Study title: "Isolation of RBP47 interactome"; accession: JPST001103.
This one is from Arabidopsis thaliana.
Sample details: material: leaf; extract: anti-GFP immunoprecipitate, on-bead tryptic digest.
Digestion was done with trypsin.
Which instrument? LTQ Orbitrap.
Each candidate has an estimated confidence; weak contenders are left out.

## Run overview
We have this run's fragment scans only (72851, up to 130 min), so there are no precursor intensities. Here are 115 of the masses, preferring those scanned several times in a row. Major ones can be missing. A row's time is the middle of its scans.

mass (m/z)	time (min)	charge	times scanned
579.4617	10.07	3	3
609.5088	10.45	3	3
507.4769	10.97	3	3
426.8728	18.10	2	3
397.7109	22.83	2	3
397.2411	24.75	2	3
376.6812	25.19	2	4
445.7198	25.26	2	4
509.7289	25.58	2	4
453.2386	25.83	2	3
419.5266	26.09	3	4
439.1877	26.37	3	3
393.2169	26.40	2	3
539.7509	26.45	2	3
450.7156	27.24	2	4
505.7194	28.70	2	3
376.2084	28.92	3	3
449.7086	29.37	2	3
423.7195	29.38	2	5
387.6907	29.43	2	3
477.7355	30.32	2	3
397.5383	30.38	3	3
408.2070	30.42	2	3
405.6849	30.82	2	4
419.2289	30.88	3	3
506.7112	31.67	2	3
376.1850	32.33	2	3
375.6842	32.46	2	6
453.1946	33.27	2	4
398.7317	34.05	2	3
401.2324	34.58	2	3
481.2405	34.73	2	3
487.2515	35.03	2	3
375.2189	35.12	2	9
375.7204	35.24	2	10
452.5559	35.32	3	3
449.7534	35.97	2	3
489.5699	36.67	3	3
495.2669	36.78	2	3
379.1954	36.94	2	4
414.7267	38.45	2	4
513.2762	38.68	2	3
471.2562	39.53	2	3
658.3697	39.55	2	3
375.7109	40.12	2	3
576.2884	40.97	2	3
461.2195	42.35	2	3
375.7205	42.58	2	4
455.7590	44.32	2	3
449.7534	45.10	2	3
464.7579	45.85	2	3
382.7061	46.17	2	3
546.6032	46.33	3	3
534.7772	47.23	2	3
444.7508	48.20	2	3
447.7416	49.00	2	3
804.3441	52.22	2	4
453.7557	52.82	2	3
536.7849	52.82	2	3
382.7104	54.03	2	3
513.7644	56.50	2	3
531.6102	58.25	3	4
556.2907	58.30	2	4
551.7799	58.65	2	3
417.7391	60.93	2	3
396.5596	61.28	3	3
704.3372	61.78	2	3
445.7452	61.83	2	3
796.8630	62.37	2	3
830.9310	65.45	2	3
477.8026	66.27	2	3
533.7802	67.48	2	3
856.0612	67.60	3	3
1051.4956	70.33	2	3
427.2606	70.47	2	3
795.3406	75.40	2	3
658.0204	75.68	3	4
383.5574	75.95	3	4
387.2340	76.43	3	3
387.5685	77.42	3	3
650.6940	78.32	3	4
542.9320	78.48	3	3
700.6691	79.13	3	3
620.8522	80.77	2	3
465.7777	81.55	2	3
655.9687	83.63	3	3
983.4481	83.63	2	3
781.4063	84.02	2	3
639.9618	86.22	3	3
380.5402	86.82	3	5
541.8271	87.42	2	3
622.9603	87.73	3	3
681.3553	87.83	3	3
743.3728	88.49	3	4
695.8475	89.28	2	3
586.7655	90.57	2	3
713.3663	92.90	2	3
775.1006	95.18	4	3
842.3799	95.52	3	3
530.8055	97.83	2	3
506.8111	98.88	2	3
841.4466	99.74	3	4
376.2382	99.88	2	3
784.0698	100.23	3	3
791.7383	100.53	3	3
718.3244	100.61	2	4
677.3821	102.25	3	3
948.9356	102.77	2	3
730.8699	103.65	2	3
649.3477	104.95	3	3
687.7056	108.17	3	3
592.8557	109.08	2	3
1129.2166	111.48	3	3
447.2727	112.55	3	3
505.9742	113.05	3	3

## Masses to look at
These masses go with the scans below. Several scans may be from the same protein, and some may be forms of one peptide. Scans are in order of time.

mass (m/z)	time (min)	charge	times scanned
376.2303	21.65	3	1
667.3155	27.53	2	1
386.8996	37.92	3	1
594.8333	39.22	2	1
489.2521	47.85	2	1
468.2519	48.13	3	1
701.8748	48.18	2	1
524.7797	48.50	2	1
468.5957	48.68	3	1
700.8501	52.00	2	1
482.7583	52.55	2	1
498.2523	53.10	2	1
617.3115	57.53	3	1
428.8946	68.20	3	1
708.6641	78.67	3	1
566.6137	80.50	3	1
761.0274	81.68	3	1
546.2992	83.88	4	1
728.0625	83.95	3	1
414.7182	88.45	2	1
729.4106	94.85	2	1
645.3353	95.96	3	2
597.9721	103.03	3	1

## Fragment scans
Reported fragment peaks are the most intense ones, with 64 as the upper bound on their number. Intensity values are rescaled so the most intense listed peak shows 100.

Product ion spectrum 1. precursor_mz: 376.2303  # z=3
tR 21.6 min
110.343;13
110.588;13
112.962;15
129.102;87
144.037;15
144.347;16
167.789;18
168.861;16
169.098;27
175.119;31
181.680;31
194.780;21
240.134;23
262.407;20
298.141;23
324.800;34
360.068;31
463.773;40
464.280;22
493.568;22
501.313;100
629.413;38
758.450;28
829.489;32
Peak labels:
- 175.119: y(1) +R
- 501.313: y(4) +PTK
- 629.413: y(5) +K
- 758.450: y(6) +E
- 829.489: y(7) +A
- 463.773: y(8)^2 +P
- 240.134: b(5)-H2O^2
- 169.098: int(AP)
- 298.141: int(PAE)
Match: KAPAEKPTKR as its M+1 isotope
Certainty: 0.99
Source protein: High mobility group B protein 1 (HMGB1, O49595)

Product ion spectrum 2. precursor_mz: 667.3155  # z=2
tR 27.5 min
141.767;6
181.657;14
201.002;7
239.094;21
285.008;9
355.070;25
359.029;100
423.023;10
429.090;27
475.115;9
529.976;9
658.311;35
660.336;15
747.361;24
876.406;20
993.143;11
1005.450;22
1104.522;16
Peak labels:
- 660.336: y(6)
- 747.361: y(7) +S
- 876.406: y(8) +E
- 1005.450: y(9) +E
- 1104.522: y(10) +V
- 658.311: p-H2O^2
Match: QTVEESPNSNTK
Certainty: 0.90
Source protein: Sister chromatid cohesion protein PDS5 homolog C (PDS5C, Q8GUP3)

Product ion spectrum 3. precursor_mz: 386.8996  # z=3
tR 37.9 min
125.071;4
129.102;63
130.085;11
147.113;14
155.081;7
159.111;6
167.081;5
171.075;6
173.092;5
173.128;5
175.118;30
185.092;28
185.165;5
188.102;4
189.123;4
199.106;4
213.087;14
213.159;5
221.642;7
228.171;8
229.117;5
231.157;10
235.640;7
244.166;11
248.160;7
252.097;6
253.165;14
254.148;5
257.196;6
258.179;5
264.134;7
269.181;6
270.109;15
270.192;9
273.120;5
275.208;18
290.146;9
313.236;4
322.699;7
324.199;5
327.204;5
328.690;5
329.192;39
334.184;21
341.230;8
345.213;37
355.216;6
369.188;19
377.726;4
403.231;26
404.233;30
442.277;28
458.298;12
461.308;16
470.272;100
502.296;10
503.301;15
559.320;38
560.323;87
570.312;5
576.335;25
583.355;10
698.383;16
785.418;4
Peak labels:
- 147.113: y(1) +K
- 275.208: y(2) +K
- 461.308: y(4) +SV
- 231.157: y(4)^2
- 576.335: y(5) +D
- 345.213: y(6)^2 +I
- 270.192: b(2) +LR
- 341.230: b(3) +A
- 470.272: b(4) +E
- 235.640: b(4)^2
- 583.355: b(5) +I
- 698.383: b(6) +D
- 785.418: b(7) +S
- 129.102: y(1)-H2O
- 130.085: y(1)-NH3
- 257.196: y(2)-H2O
- 258.179: y(2)-NH3
- 253.165: b(2)-NH3
- 324.199: b(3)-NH3
- 313.236: a(3)
- 442.277: a(4)
Match: LRAEIDSVKK
Certainty: 0.99

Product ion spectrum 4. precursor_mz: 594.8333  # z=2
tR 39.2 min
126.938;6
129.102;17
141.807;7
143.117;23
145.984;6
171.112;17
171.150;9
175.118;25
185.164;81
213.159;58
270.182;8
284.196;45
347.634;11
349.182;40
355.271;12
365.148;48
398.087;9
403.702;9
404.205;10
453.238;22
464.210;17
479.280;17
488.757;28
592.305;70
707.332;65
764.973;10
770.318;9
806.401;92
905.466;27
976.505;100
Peak labels:
- 175.118: y(1) +R
- 349.182: y(3) +SS
- 464.210: y(4) +D
- 592.305: y(5) +K
- 707.332: y(6) +D
- 806.401: y(7) +V
- 403.702: y(7)^2
- 905.466: y(8) +V
- 453.238: y(8)^2
- 976.505: y(9) +A
- 488.757: y(9)^2
- 213.159: b(2) +LV
- 284.196: b(3) +A
- 185.164: a(2)
- 143.117: int(VA-CO)
- 171.112: int(VA)
- 270.182: int(VAV)
- 404.205: y(7)^2 isotope
Match: LVAVVDKDSSR
Certainty: 0.99
Source protein: DEK domain-containing chromatin-associated protein 4 (DEK4, F4K4Y5)

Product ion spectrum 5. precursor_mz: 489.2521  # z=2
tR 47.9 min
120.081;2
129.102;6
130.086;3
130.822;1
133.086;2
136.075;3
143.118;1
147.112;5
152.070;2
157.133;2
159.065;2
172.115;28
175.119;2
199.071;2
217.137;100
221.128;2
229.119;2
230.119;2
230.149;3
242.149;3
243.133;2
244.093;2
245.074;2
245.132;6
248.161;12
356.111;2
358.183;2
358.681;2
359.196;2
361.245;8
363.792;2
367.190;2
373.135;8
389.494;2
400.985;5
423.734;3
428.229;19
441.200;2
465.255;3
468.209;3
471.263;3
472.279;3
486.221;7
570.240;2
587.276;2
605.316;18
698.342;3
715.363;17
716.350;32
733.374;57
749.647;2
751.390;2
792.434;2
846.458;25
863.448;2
Peak labels:
- 147.112: y(1) +K
- 248.161: y(2) +T
- 361.245: y(3) +L
- 605.316: y(5) +DE
- 733.374: y(6) +Q
- 367.190: y(6)^2
- 846.458: y(7) +I
- 423.734: y(7)^2
- 245.132: b(2) +MI
- 129.102: y(1)-H2O
- 130.086: y(1)-NH3
- 230.149: y(2)-H2O
- 472.279: y(4)-H2O
- 715.363: y(6)-H2O
- 716.350: y(6)-NH3
- 358.183: y(6)-H2O^2
- 358.681: y(6)-NH3^2
- 217.137: a(2)
- 242.149: int(IQ)
- 243.133: int(EL)
- 244.093: int(QD)
- 373.135: int(QDE)
- 486.221: int(IQDE)
Match: MIQDELTK
Certainty: 0.99
Source protein: DEK domain-containing chromatin-associated protein 4 (DEK4, F4K4Y5)

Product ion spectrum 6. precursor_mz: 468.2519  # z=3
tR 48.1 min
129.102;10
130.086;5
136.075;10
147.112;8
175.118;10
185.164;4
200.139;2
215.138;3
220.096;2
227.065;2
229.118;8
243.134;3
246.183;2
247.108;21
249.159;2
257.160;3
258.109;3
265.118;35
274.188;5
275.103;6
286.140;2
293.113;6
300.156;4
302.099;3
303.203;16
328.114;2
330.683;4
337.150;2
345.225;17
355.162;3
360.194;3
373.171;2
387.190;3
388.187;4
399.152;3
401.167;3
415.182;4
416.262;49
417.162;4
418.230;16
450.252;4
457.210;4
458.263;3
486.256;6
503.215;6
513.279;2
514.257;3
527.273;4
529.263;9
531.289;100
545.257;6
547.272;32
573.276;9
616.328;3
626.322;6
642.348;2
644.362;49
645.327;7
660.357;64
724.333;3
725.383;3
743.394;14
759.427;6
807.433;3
Peak labels:
- 147.112: y(1) +K
- 246.183: y(2) +V
- 303.203: y(3) +G
- 418.230: y(4) +D
- 547.272: y(5) +E
- 660.357: y(6) +I
- 330.683: y(6)^2
- 759.427: y(7) +V
- 458.263: b(4)
- 743.394: b(7) +DAV
- 129.102: y(1)-H2O
- 130.086: y(1)-NH3
- 529.263: y(5)-H2O
- 642.348: y(6)-H2O
- 725.383: b(7)-H2O
- 286.140: int(DAV)
- 302.099: int(EDG)
- 387.190: int(TDAV)
- 401.167: int(EDGV)
- 415.182: int(IEDG)
- 417.162: int(ETDA)
Match: VKETDAVIEDGVK
Certainty: 0.99
Source protein: Srp40 C-terminal domain-containing protein (At5g57120, A0A178UMD7)
Probably mixed in: EYIDAAVR, charge 2, m/z 468.74; its peaks: y(1) 175.118, y(2) 274.188, b(2) 293.113, y(3) 345.225, y(4) 416.262, y(5) 531.289, y(7) 807.433

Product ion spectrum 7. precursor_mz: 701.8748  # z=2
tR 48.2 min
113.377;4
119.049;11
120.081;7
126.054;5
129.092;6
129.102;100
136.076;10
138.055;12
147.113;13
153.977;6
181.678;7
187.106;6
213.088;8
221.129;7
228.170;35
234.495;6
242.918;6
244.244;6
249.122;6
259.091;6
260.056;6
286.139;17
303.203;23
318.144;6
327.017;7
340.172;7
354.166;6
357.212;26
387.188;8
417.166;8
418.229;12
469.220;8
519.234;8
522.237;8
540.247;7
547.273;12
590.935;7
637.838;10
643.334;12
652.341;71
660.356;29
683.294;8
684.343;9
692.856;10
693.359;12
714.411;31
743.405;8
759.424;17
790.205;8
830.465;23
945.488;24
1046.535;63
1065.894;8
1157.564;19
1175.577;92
Same neutral mass as scan 6, at another charge and at about the same time. Shared peaks include scan 6's y(1), y(3), y(4), y(5), y(6) and y(7).
Peak labels:
- 147.113: y(1) +K
- 303.203: y(3) +GV
- 418.229: y(4) +D
- 547.273: y(5) +E
- 660.356: y(6) +I
- 759.424: y(7) +V
- 830.465: y(8) +A
- 945.488: y(9) +D
- 1046.535: y(10) +T
- 1175.577: y(11) +E
- 652.341: y(12)^2 +K
- 228.170: b(2) +VK
- 357.212: b(3) +E
- 1157.564: b(11)
- 129.102: y(1)-H2O
- 643.334: y(6)-NH3
- 693.359: p-NH3^2
- 286.139: int(DAV)
- 387.188: int(TDAV)
Match: VKETDAVIEDGVK
Certainty: 0.99
Source protein: Srp40 C-terminal domain-containing protein (At5g57120, A0A178UMD7)

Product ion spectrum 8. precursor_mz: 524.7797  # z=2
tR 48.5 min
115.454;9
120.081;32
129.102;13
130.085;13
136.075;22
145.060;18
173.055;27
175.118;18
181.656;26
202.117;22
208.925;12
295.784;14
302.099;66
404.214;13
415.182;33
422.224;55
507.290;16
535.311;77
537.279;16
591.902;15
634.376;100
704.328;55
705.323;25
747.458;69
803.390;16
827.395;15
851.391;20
Peak labels:
- 422.224: y(4)
- 535.311: y(5) +I
- 634.376: y(6) +V
- 747.458: y(7) +L
- 173.055: b(2) +DG
- 302.099: b(3) +E
- 415.182: b(4) +L
- 129.102: y(1)-H2O
- 130.085: y(1)-NH3
- 404.214: y(4)-H2O
- 145.060: a(2)
Match: DGELVISSTK
Certainty: 0.99
Source protein: Prokaryotic-type class I peptide chain release factors domain-containing protein (AXX17_At1g56150, A0A178W3I9)

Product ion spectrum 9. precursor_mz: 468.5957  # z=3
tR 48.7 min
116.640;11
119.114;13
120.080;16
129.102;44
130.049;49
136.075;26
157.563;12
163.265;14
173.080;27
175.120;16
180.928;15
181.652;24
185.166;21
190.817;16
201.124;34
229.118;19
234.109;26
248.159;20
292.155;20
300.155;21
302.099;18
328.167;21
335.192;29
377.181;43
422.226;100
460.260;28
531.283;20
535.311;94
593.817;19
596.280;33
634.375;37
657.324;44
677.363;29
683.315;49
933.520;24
Relative to scan 8, this peptide measures about 355.22 Da heavier. Shared peaks include scan 8's y(4), y(5) and y(6). Shifted by that mass: that scan's b(3) to 657.324 (b(6) here).
Peak labels:
- 248.159: y(2) +TK
- 335.192: y(3) +S
- 422.226: y(4) +S
- 535.311: y(5) +I
- 634.375: y(6) +V
- 933.520: y(9) +GEL
- 657.324: b(6)
- 129.102: y(1)-H2O
- 300.155: int(GEL)
- 302.099: int(DGE)
Match: INKDGELVISSTK
Certainty: 0.99
Source protein: Prokaryotic-type class I peptide chain release factors domain-containing protein (AXX17_At1g56150, A0A178W3I9)

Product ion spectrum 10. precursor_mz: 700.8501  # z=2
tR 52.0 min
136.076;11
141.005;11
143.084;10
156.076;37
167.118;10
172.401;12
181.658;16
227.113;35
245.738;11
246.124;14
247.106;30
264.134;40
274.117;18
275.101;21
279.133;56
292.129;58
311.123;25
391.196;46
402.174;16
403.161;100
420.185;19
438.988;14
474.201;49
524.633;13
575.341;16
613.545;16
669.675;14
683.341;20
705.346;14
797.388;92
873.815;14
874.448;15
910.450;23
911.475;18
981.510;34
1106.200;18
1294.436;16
Peak labels:
- 156.076: y(1) +H
- 227.113: y(2) +A
- 683.341: y(7)
- 797.388: y(9) +GG
- 981.510: y(11) +AL
- 292.129: b(2) +QY
- 420.185: b(3) +Q
- 274.117: b(2)-H2O
- 275.101: b(2)-NH3
- 402.174: b(3)-H2O
- 403.161: b(3)-NH3
- 474.201: b(4)-NH3
- 264.134: a(2)
- 136.076: imm. Y
Match: QYQALGGGANTIAH
Certainty: 0.90
Source protein: Aquaporin PIP1-2 (PIP1-2, Q06611)

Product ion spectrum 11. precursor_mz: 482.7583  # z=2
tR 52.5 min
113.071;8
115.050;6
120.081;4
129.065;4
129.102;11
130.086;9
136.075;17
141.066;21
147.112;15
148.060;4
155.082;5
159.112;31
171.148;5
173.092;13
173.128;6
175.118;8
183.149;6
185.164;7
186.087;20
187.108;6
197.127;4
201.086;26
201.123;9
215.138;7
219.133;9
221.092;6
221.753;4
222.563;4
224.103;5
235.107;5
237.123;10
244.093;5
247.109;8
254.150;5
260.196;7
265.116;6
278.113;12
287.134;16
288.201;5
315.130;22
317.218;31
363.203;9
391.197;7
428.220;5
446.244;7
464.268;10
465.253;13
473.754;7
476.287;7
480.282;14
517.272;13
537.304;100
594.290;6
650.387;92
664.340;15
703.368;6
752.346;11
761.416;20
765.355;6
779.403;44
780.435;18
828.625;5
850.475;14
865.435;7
Peak labels:
- 147.112: y(1) +K
- 260.196: y(2) +L
- 317.218: y(3) +G
- 480.282: y(4) +Y
- 537.304: y(5) +G
- 650.387: y(6) +I
- 850.475: y(8) +AE
- 115.050: b(2) +GG
- 186.087: b(3) +A
- 315.130: b(4) +E
- 129.102: y(1)-H2O
- 130.086: y(1)-NH3
- 761.416: y(7)-H2O
- 287.134: a(4)
- 473.754: p-H2O^2
- 129.065: int(GA)
- 173.092: int(AE-CO)
- 201.086: int(AE)
- 221.092: int(GY)
- 278.113: int(GYG)
- 391.197: int(IGYG)
- 136.075: imm. Y
Match: GGAEIGYGLK
Certainty: 0.99
Source protein: Srp40 C-terminal domain-containing protein (At5g57120, A0A178UMD7)

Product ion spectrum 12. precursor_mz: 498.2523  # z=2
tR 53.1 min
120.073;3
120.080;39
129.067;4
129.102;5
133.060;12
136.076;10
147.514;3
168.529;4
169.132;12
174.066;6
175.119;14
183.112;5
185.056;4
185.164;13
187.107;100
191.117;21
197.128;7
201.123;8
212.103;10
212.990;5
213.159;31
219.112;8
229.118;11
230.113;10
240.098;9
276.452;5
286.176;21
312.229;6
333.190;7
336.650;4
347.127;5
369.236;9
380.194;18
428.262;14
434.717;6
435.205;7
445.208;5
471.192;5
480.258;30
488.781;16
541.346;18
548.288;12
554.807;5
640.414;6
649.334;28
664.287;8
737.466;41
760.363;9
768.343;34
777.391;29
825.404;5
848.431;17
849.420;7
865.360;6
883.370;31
Peak labels:
- 175.119: y(1) +R
- 435.205: y(3) +ME
- 548.288: y(4) +L
- 649.334: y(5) +T
- 777.391: y(6) +Q
- 848.431: y(7) +A
- 219.112: b(2) +FA
- 760.363: y(6)-NH3
- 380.194: y(6)-H2O^2
- 191.117: a(2)
- 120.080: imm. F
Match: FAQTLMER
Certainty: 0.99
Source protein: Serine hydroxymethyltransferase 1, mitochondrial (SHM1, Q9SZJ5)

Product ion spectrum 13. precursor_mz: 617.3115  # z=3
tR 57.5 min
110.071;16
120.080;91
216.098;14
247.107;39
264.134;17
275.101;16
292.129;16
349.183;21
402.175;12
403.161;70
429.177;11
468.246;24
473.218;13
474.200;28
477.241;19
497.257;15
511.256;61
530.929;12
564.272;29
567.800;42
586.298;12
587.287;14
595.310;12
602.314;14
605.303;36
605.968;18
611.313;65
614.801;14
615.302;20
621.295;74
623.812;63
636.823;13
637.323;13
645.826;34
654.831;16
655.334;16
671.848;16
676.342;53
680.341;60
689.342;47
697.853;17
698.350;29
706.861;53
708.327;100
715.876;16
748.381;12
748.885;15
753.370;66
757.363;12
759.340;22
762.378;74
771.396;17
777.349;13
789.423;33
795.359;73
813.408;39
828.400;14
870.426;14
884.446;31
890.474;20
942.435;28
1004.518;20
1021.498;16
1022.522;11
Against scan 10, this peptide measures about 449.23 Da heavier. The peaks in common include that scan's b(2). Moved by the same mass: that scan's y(1) to 605.303 (y(5) here), y(2) to 676.342 (y(6) here).
Peak labels:
- 468.246: y(4)
- 605.303: y(5) +H
- 676.342: y(6) +A
- 789.423: y(7) +I
- 890.474: y(8) +T
- 1004.518: y(9) +N
- 595.310: y(12)^2 +GGA
- 623.812: y(13)^2 +G
- 715.876: y(15)^2 +AL
- 292.129: b(2) +QY
- 614.801: y(13)-H2O^2
- 615.302: y(13)-NH3^2
- 671.848: y(14)-NH3^2
- 706.861: y(15)-H2O^2
- 771.396: y(16)-NH3^2
- 275.101: b(2)-NH3
- 402.175: b(3)-H2O
- 403.161: b(3)-NH3
- 473.218: b(4)-H2O
- 474.200: b(4)-NH3
- 586.298: b(5)-H2O
- 587.287: b(5)-NH3
- 757.363: b(8)-H2O
- 828.400: b(9)-H2O
- 942.435: b(10)-H2O
- 264.134: a(2)
- 611.313: p-H2O^3
- 216.098: int(NT)
- 110.071: imm. H
Match: QYQALGGGANTIAHGYTK
Certainty: 0.99
Source protein: Aquaporin PIP1-2 (PIP1-2, Q06611)
Probably mixed in: RLLEGEDAHLSSSQFSSGSQSSR, charge 4, m/z 617.05; its peaks: y(3) 349.183, y(4) 477.241, y(5) 564.272, y(6) 621.295, y(7) 708.327, y(8) 795.359, b(7) 813.408, b(8) 884.446

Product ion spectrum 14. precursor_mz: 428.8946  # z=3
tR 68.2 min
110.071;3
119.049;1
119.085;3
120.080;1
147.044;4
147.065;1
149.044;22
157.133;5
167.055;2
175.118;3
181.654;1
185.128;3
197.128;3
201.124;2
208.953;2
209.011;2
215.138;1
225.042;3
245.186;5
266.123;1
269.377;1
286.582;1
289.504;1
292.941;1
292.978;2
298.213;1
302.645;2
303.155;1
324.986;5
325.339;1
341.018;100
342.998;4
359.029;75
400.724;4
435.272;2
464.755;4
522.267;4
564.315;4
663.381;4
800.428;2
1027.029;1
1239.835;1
Peak labels:
- 175.118: y(1) +R
- 435.272: y(3) +FL
- 564.315: y(4) +E
- 663.381: y(5) +V
- 400.724: y(6)^2 +H
- 464.755: y(8)^2 +GA
- 522.267: y(9)^2 +D
- 302.645: b(6)-H2O^2
- 110.071: imm. H
- 120.080: imm. F
Match: QLDGAHVEFLR
Certainty: 0.90
Source protein: Phospho-2-dehydro-3-deoxyheptonate aldolase (At1g22410, Q9SK84) (or a close relative)

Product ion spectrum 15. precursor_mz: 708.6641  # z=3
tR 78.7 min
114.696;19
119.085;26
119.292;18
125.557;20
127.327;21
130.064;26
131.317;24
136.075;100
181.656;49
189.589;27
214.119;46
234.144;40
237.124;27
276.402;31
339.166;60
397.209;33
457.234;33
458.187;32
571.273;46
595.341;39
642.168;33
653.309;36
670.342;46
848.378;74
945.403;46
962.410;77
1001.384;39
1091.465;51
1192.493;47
Peak labels:
- 234.144: y(2) +SK
- 397.209: y(3) +Y
- 848.378: y(7)
- 962.410: y(8) +N
- 1091.465: y(9) +E
- 1192.493: y(10) +T
- 214.119: b(2) +VN
- 670.342: b(6)
- 945.403: y(8)-NH3
- 653.309: b(6)-NH3
- 458.187: int(NVDE)
- 136.075: imm. Y
Match: VNVDEIVYTENSNSYYSK
Certainty: 0.90
Source protein: Srp40 C-terminal domain-containing protein (At5g57120, A0A178UMD7)

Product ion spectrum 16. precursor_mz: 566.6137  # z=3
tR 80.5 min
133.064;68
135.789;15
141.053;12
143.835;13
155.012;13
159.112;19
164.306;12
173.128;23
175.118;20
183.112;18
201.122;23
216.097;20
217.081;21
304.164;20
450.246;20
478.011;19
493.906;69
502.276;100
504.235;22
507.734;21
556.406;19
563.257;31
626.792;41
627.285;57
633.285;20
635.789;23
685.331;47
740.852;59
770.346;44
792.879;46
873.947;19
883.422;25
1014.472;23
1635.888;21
Peak labels:
- 175.118: y(1) +R
- 304.164: y(2) +E
- 504.235: y(4) +AE
- 633.285: y(5) +E
- 770.346: y(6) +H
- 883.422: y(7) +L
- 1014.472: y(8) +M
- 507.734: y(8)^2
- 635.789: y(10)^2 +QQ
- 685.331: y(11)^2 +V
- 792.879: y(13)^2 +SQ
- 201.122: b(2) +LS
- 563.257: y(9)-NH3^2
- 626.792: y(10)-H2O^2
- 627.285: y(10)-NH3^2
- 740.852: y(12)-NH3^2
- 183.112: b(2)-H2O
- 173.128: a(2)
- 216.097: int(SQ)
Match: LSQVQQMLHEAEER
Certainty: 0.99
Source protein: Prokaryotic-type class I peptide chain release factors domain-containing protein (AXX17_At1g56150, A0A178W3I9)

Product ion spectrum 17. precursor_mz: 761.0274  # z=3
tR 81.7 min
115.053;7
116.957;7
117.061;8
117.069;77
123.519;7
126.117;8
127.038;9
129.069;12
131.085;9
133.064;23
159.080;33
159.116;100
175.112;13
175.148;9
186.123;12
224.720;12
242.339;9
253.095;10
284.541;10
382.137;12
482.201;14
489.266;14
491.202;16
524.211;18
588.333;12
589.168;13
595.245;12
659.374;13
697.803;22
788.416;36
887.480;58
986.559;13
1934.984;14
Peak labels:
- 489.266: y(4)
- 588.333: y(5) +V
- 659.374: y(6) +A
- 788.416: y(7) +E
- 887.480: y(8) +V
- 986.559: y(9) +V
- 253.095: b(2) +DH
- 382.137: b(3) +E
- 524.211: b(5) +AA
- 595.245: b(6) +A
- 491.202: b(10)^2
- 697.803: b(14)^2
- 482.201: b(10)-H2O^2
Match: DHEAAANGNTEANVVEAVENVK
Certainty: 0.99
Source protein: Srp40 C-terminal domain-containing protein (At5g57120, A0A178UMD7)

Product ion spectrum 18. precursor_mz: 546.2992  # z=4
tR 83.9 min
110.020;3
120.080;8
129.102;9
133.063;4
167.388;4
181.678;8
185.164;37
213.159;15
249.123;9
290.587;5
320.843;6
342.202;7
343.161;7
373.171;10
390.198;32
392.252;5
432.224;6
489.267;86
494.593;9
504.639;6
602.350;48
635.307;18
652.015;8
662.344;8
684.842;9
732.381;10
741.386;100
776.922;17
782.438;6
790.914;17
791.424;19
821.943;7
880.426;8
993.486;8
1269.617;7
Peak labels:
- 390.198: y(3) +NEK
- 662.344: y(12)^2
- 213.159: b(2) +LV
- 342.202: b(3) +E
- 489.267: b(4) +F
- 602.350: b(5) +L
- 741.386: b(13)^2
- 494.593: b(13)^3
- 790.914: b(14)^2 +V
- 129.102: y(1)-H2O
- 373.171: y(3)-NH3
- 732.381: b(13)-H2O^2
- 185.164: a(2)
- 343.161: int(VNE)
- 120.080: imm. F
Match: LVEFLEKPHATTDVLVNEK
Certainty: 0.90
Source protein: DEK domain-containing chromatin-associated protein 4 (DEK4, F4K4Y5)

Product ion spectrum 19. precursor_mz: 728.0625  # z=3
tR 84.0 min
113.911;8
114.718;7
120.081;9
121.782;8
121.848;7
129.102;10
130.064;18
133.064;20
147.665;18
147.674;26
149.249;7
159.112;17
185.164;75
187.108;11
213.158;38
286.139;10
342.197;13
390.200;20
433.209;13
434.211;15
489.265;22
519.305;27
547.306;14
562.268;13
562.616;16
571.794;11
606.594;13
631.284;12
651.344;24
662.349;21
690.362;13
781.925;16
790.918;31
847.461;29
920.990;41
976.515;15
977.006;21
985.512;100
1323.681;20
Same neutral mass as scan 18, at another charge and at about the same time. The peaks in common include scan 18's b(2), b(3), b(4), b(14)^2, y(3) and y(12)^2.
Peak labels:
- 390.200: y(3) +NEK
- 1323.681: y(12)
- 662.349: y(12)^2
- 920.990: y(16)^2
- 985.512: y(17)^2 +E
- 690.362: y(18)^3 +V
- 213.158: b(2) +LV
- 342.197: b(3) +E
- 489.265: b(4) +F
- 547.306: b(9)^2
- 790.918: b(14)^2
- 847.461: b(15)^2 +L
- 129.102: y(1)-H2O
- 976.515: y(17)-H2O^2
- 977.006: y(17)-NH3^2
- 781.925: b(14)-H2O^2
- 185.164: a(2)
- 120.081: imm. F
Match: LVEFLEKPHATTDVLVNEK
Certainty: 0.90
Source protein: DEK domain-containing chromatin-associated protein 4 (DEK4, F4K4Y5)

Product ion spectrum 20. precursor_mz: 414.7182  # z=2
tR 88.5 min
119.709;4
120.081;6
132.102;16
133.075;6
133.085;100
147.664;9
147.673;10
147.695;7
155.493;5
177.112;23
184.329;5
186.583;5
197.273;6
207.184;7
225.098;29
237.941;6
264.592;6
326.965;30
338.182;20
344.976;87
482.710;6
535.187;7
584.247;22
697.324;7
Peak labels:
- 132.102: y(1) +L
- 225.098: b(2) +SH
- 338.182: b(3) +L
- 584.247: b(5) +MD
Match: SHLMDLL
Certainty: 0.95
Source protein: DEAD-box ATP-dependent RNA helicase 37 (RH37, Q84W89) (or a close relative)

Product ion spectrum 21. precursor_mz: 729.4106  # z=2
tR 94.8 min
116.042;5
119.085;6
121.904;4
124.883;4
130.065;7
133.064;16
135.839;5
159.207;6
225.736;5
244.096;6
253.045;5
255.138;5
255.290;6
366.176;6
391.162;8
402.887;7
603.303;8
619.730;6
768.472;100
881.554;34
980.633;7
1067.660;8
Peak labels:
- 768.472: y(7)
- 881.554: y(8) +I
- 980.633: y(9) +V
- 1067.660: y(10) +S
- 391.162: b(4)
Match: FGGESVIPGNIIVR
Certainty: 0.90
Source protein: Ribosomal protein L27-like (F8M21_110, Q9LXF9)

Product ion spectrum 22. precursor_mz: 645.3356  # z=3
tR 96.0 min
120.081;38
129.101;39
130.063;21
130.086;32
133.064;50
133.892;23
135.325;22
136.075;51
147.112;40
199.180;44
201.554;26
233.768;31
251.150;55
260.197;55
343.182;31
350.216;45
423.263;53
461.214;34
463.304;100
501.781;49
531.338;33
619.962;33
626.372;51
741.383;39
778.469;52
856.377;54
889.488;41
Peak labels:
- 147.112: y(1) +K
- 260.197: y(2) +L
- 423.263: y(3) +Y
- 778.469: y(6) +EIL
- 251.150: b(2) +HL
- 350.216: b(3) +V
- 463.304: b(4) +I
- 626.372: b(5) +Y
- 741.383: b(6) +D
- 129.101: y(1)-H2O
- 130.086: y(1)-NH3
- 889.488: y(7)-NH3
- 136.075: imm. Y
Match: HLVIYDDGDQEILYLK
Certainty: 0.99
Source protein: Sister chromatid cohesion protein PDS5 homolog C (PDS5C, Q8GUP3)

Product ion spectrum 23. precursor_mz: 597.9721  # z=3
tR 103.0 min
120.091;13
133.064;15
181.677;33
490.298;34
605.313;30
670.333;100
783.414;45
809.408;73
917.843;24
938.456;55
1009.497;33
Peak labels:
- 490.298: y(4)
- 809.408: y(7) +GFD
- 938.456: y(8) +E
- 1009.497: y(9) +A
- 670.333: b(6)
- 783.414: b(7) +I
Match: HTVFGQIAEGFDTLTR
Certainty: 0.90
Source protein: Peptidyl-prolyl cis-trans isomerase CYP59 (CYP59, Q6Q151)

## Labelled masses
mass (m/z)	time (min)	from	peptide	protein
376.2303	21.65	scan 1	KAPAEKPTKR as its M+1 isotope	HMGB1
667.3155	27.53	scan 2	QTVEESPNSNTK	PDS5C
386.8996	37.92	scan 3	LRAEIDSVKK	-
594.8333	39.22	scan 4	LVAVVDKDSSR	DEK4
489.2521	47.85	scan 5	MIQDELTK	DEK4
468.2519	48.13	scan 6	VKETDAVIEDGVK	Srp40 C-terminal domain-containing protein (A0A178UMD7)
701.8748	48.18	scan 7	VKETDAVIEDGVK	Srp40 C-terminal domain-containing protein (A0A178UMD7)
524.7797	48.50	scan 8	DGELVISSTK	Prokaryotic-type class I peptide chain release factors domain-containing protein (A0A178W3I9)
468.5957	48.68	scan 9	INKDGELVISSTK	Prokaryotic-type class I peptide chain release factors domain-containing protein (A0A178W3I9)
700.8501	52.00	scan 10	QYQALGGGANTIAH	PIP1-2
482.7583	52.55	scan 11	GGAEIGYGLK	Srp40 C-terminal domain-containing protein (A0A178UMD7)
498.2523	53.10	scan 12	FAQTLMER	SHM1
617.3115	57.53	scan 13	QYQALGGGANTIAHGYTK	PIP1-2
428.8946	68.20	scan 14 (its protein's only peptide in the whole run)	QLDGAHVEFLR	Phospho-2-dehydro-3-deoxyheptonate aldolase (Q9SK84) (or a close relative) (rests on one peptide)
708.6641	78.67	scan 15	VNVDEIVYTENSNSYYSK	Srp40 C-terminal domain-containing protein (A0A178UMD7)
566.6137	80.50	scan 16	LSQVQQMLHEAEER	Prokaryotic-type class I peptide chain release factors domain-containing protein (A0A178W3I9)
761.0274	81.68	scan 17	DHEAAANGNTEANVVEAVENVK	Srp40 C-terminal domain-containing protein (A0A178UMD7)
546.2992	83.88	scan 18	LVEFLEKPHATTDVLVNEK	DEK4
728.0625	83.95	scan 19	LVEFLEKPHATTDVLVNEK	DEK4
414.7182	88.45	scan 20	SHLMDLL	RH37 (or a close relative)
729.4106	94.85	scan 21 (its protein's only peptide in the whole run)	FGGESVIPGNIIVR	Ribosomal protein L27-like (Q9LXF9) (rests on one peptide)
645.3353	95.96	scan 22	HLVIYDDGDQEILYLK	PDS5C
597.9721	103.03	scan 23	HTVFGQIAEGFDTLTR	CYP59

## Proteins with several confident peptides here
- Scans 2 and 22: 2 peptides of Sister chromatid cohesion protein PDS5 homolog C (PDS5C, Q8GUP3). These scans cover residues 582-593 and 638-653 of its 873 residues.
- Scans 4, 5, 18 and 19: 3 peptides of DEK domain-containing chromatin-associated protein 4 (DEK4, F4K4Y5). These scans cover residues 342-352, 461-479 and 734-741 of its 778 residues.
- Scans 6, 7, 11, 15 and 17: 4 peptides of Srp40 C-terminal domain-containing protein (At5g57120, A0A178UMD7). These scans cover residues 68-89, 110-122 and 257-284 of its 330 residues.
- Scans 8, 9 and 16: 3 peptides of Prokaryotic-type class I peptide chain release factors domain-containing protein (AXX17_At1g56150, A0A178W3I9). These scans cover residues 74-87 and 154-166 of its 236 residues.
- Scans 10 and 13: 2 peptides of Aquaporin PIP1-2 (PIP1-2, Q06611). These scans cover residues 157-174 of its 286 residues.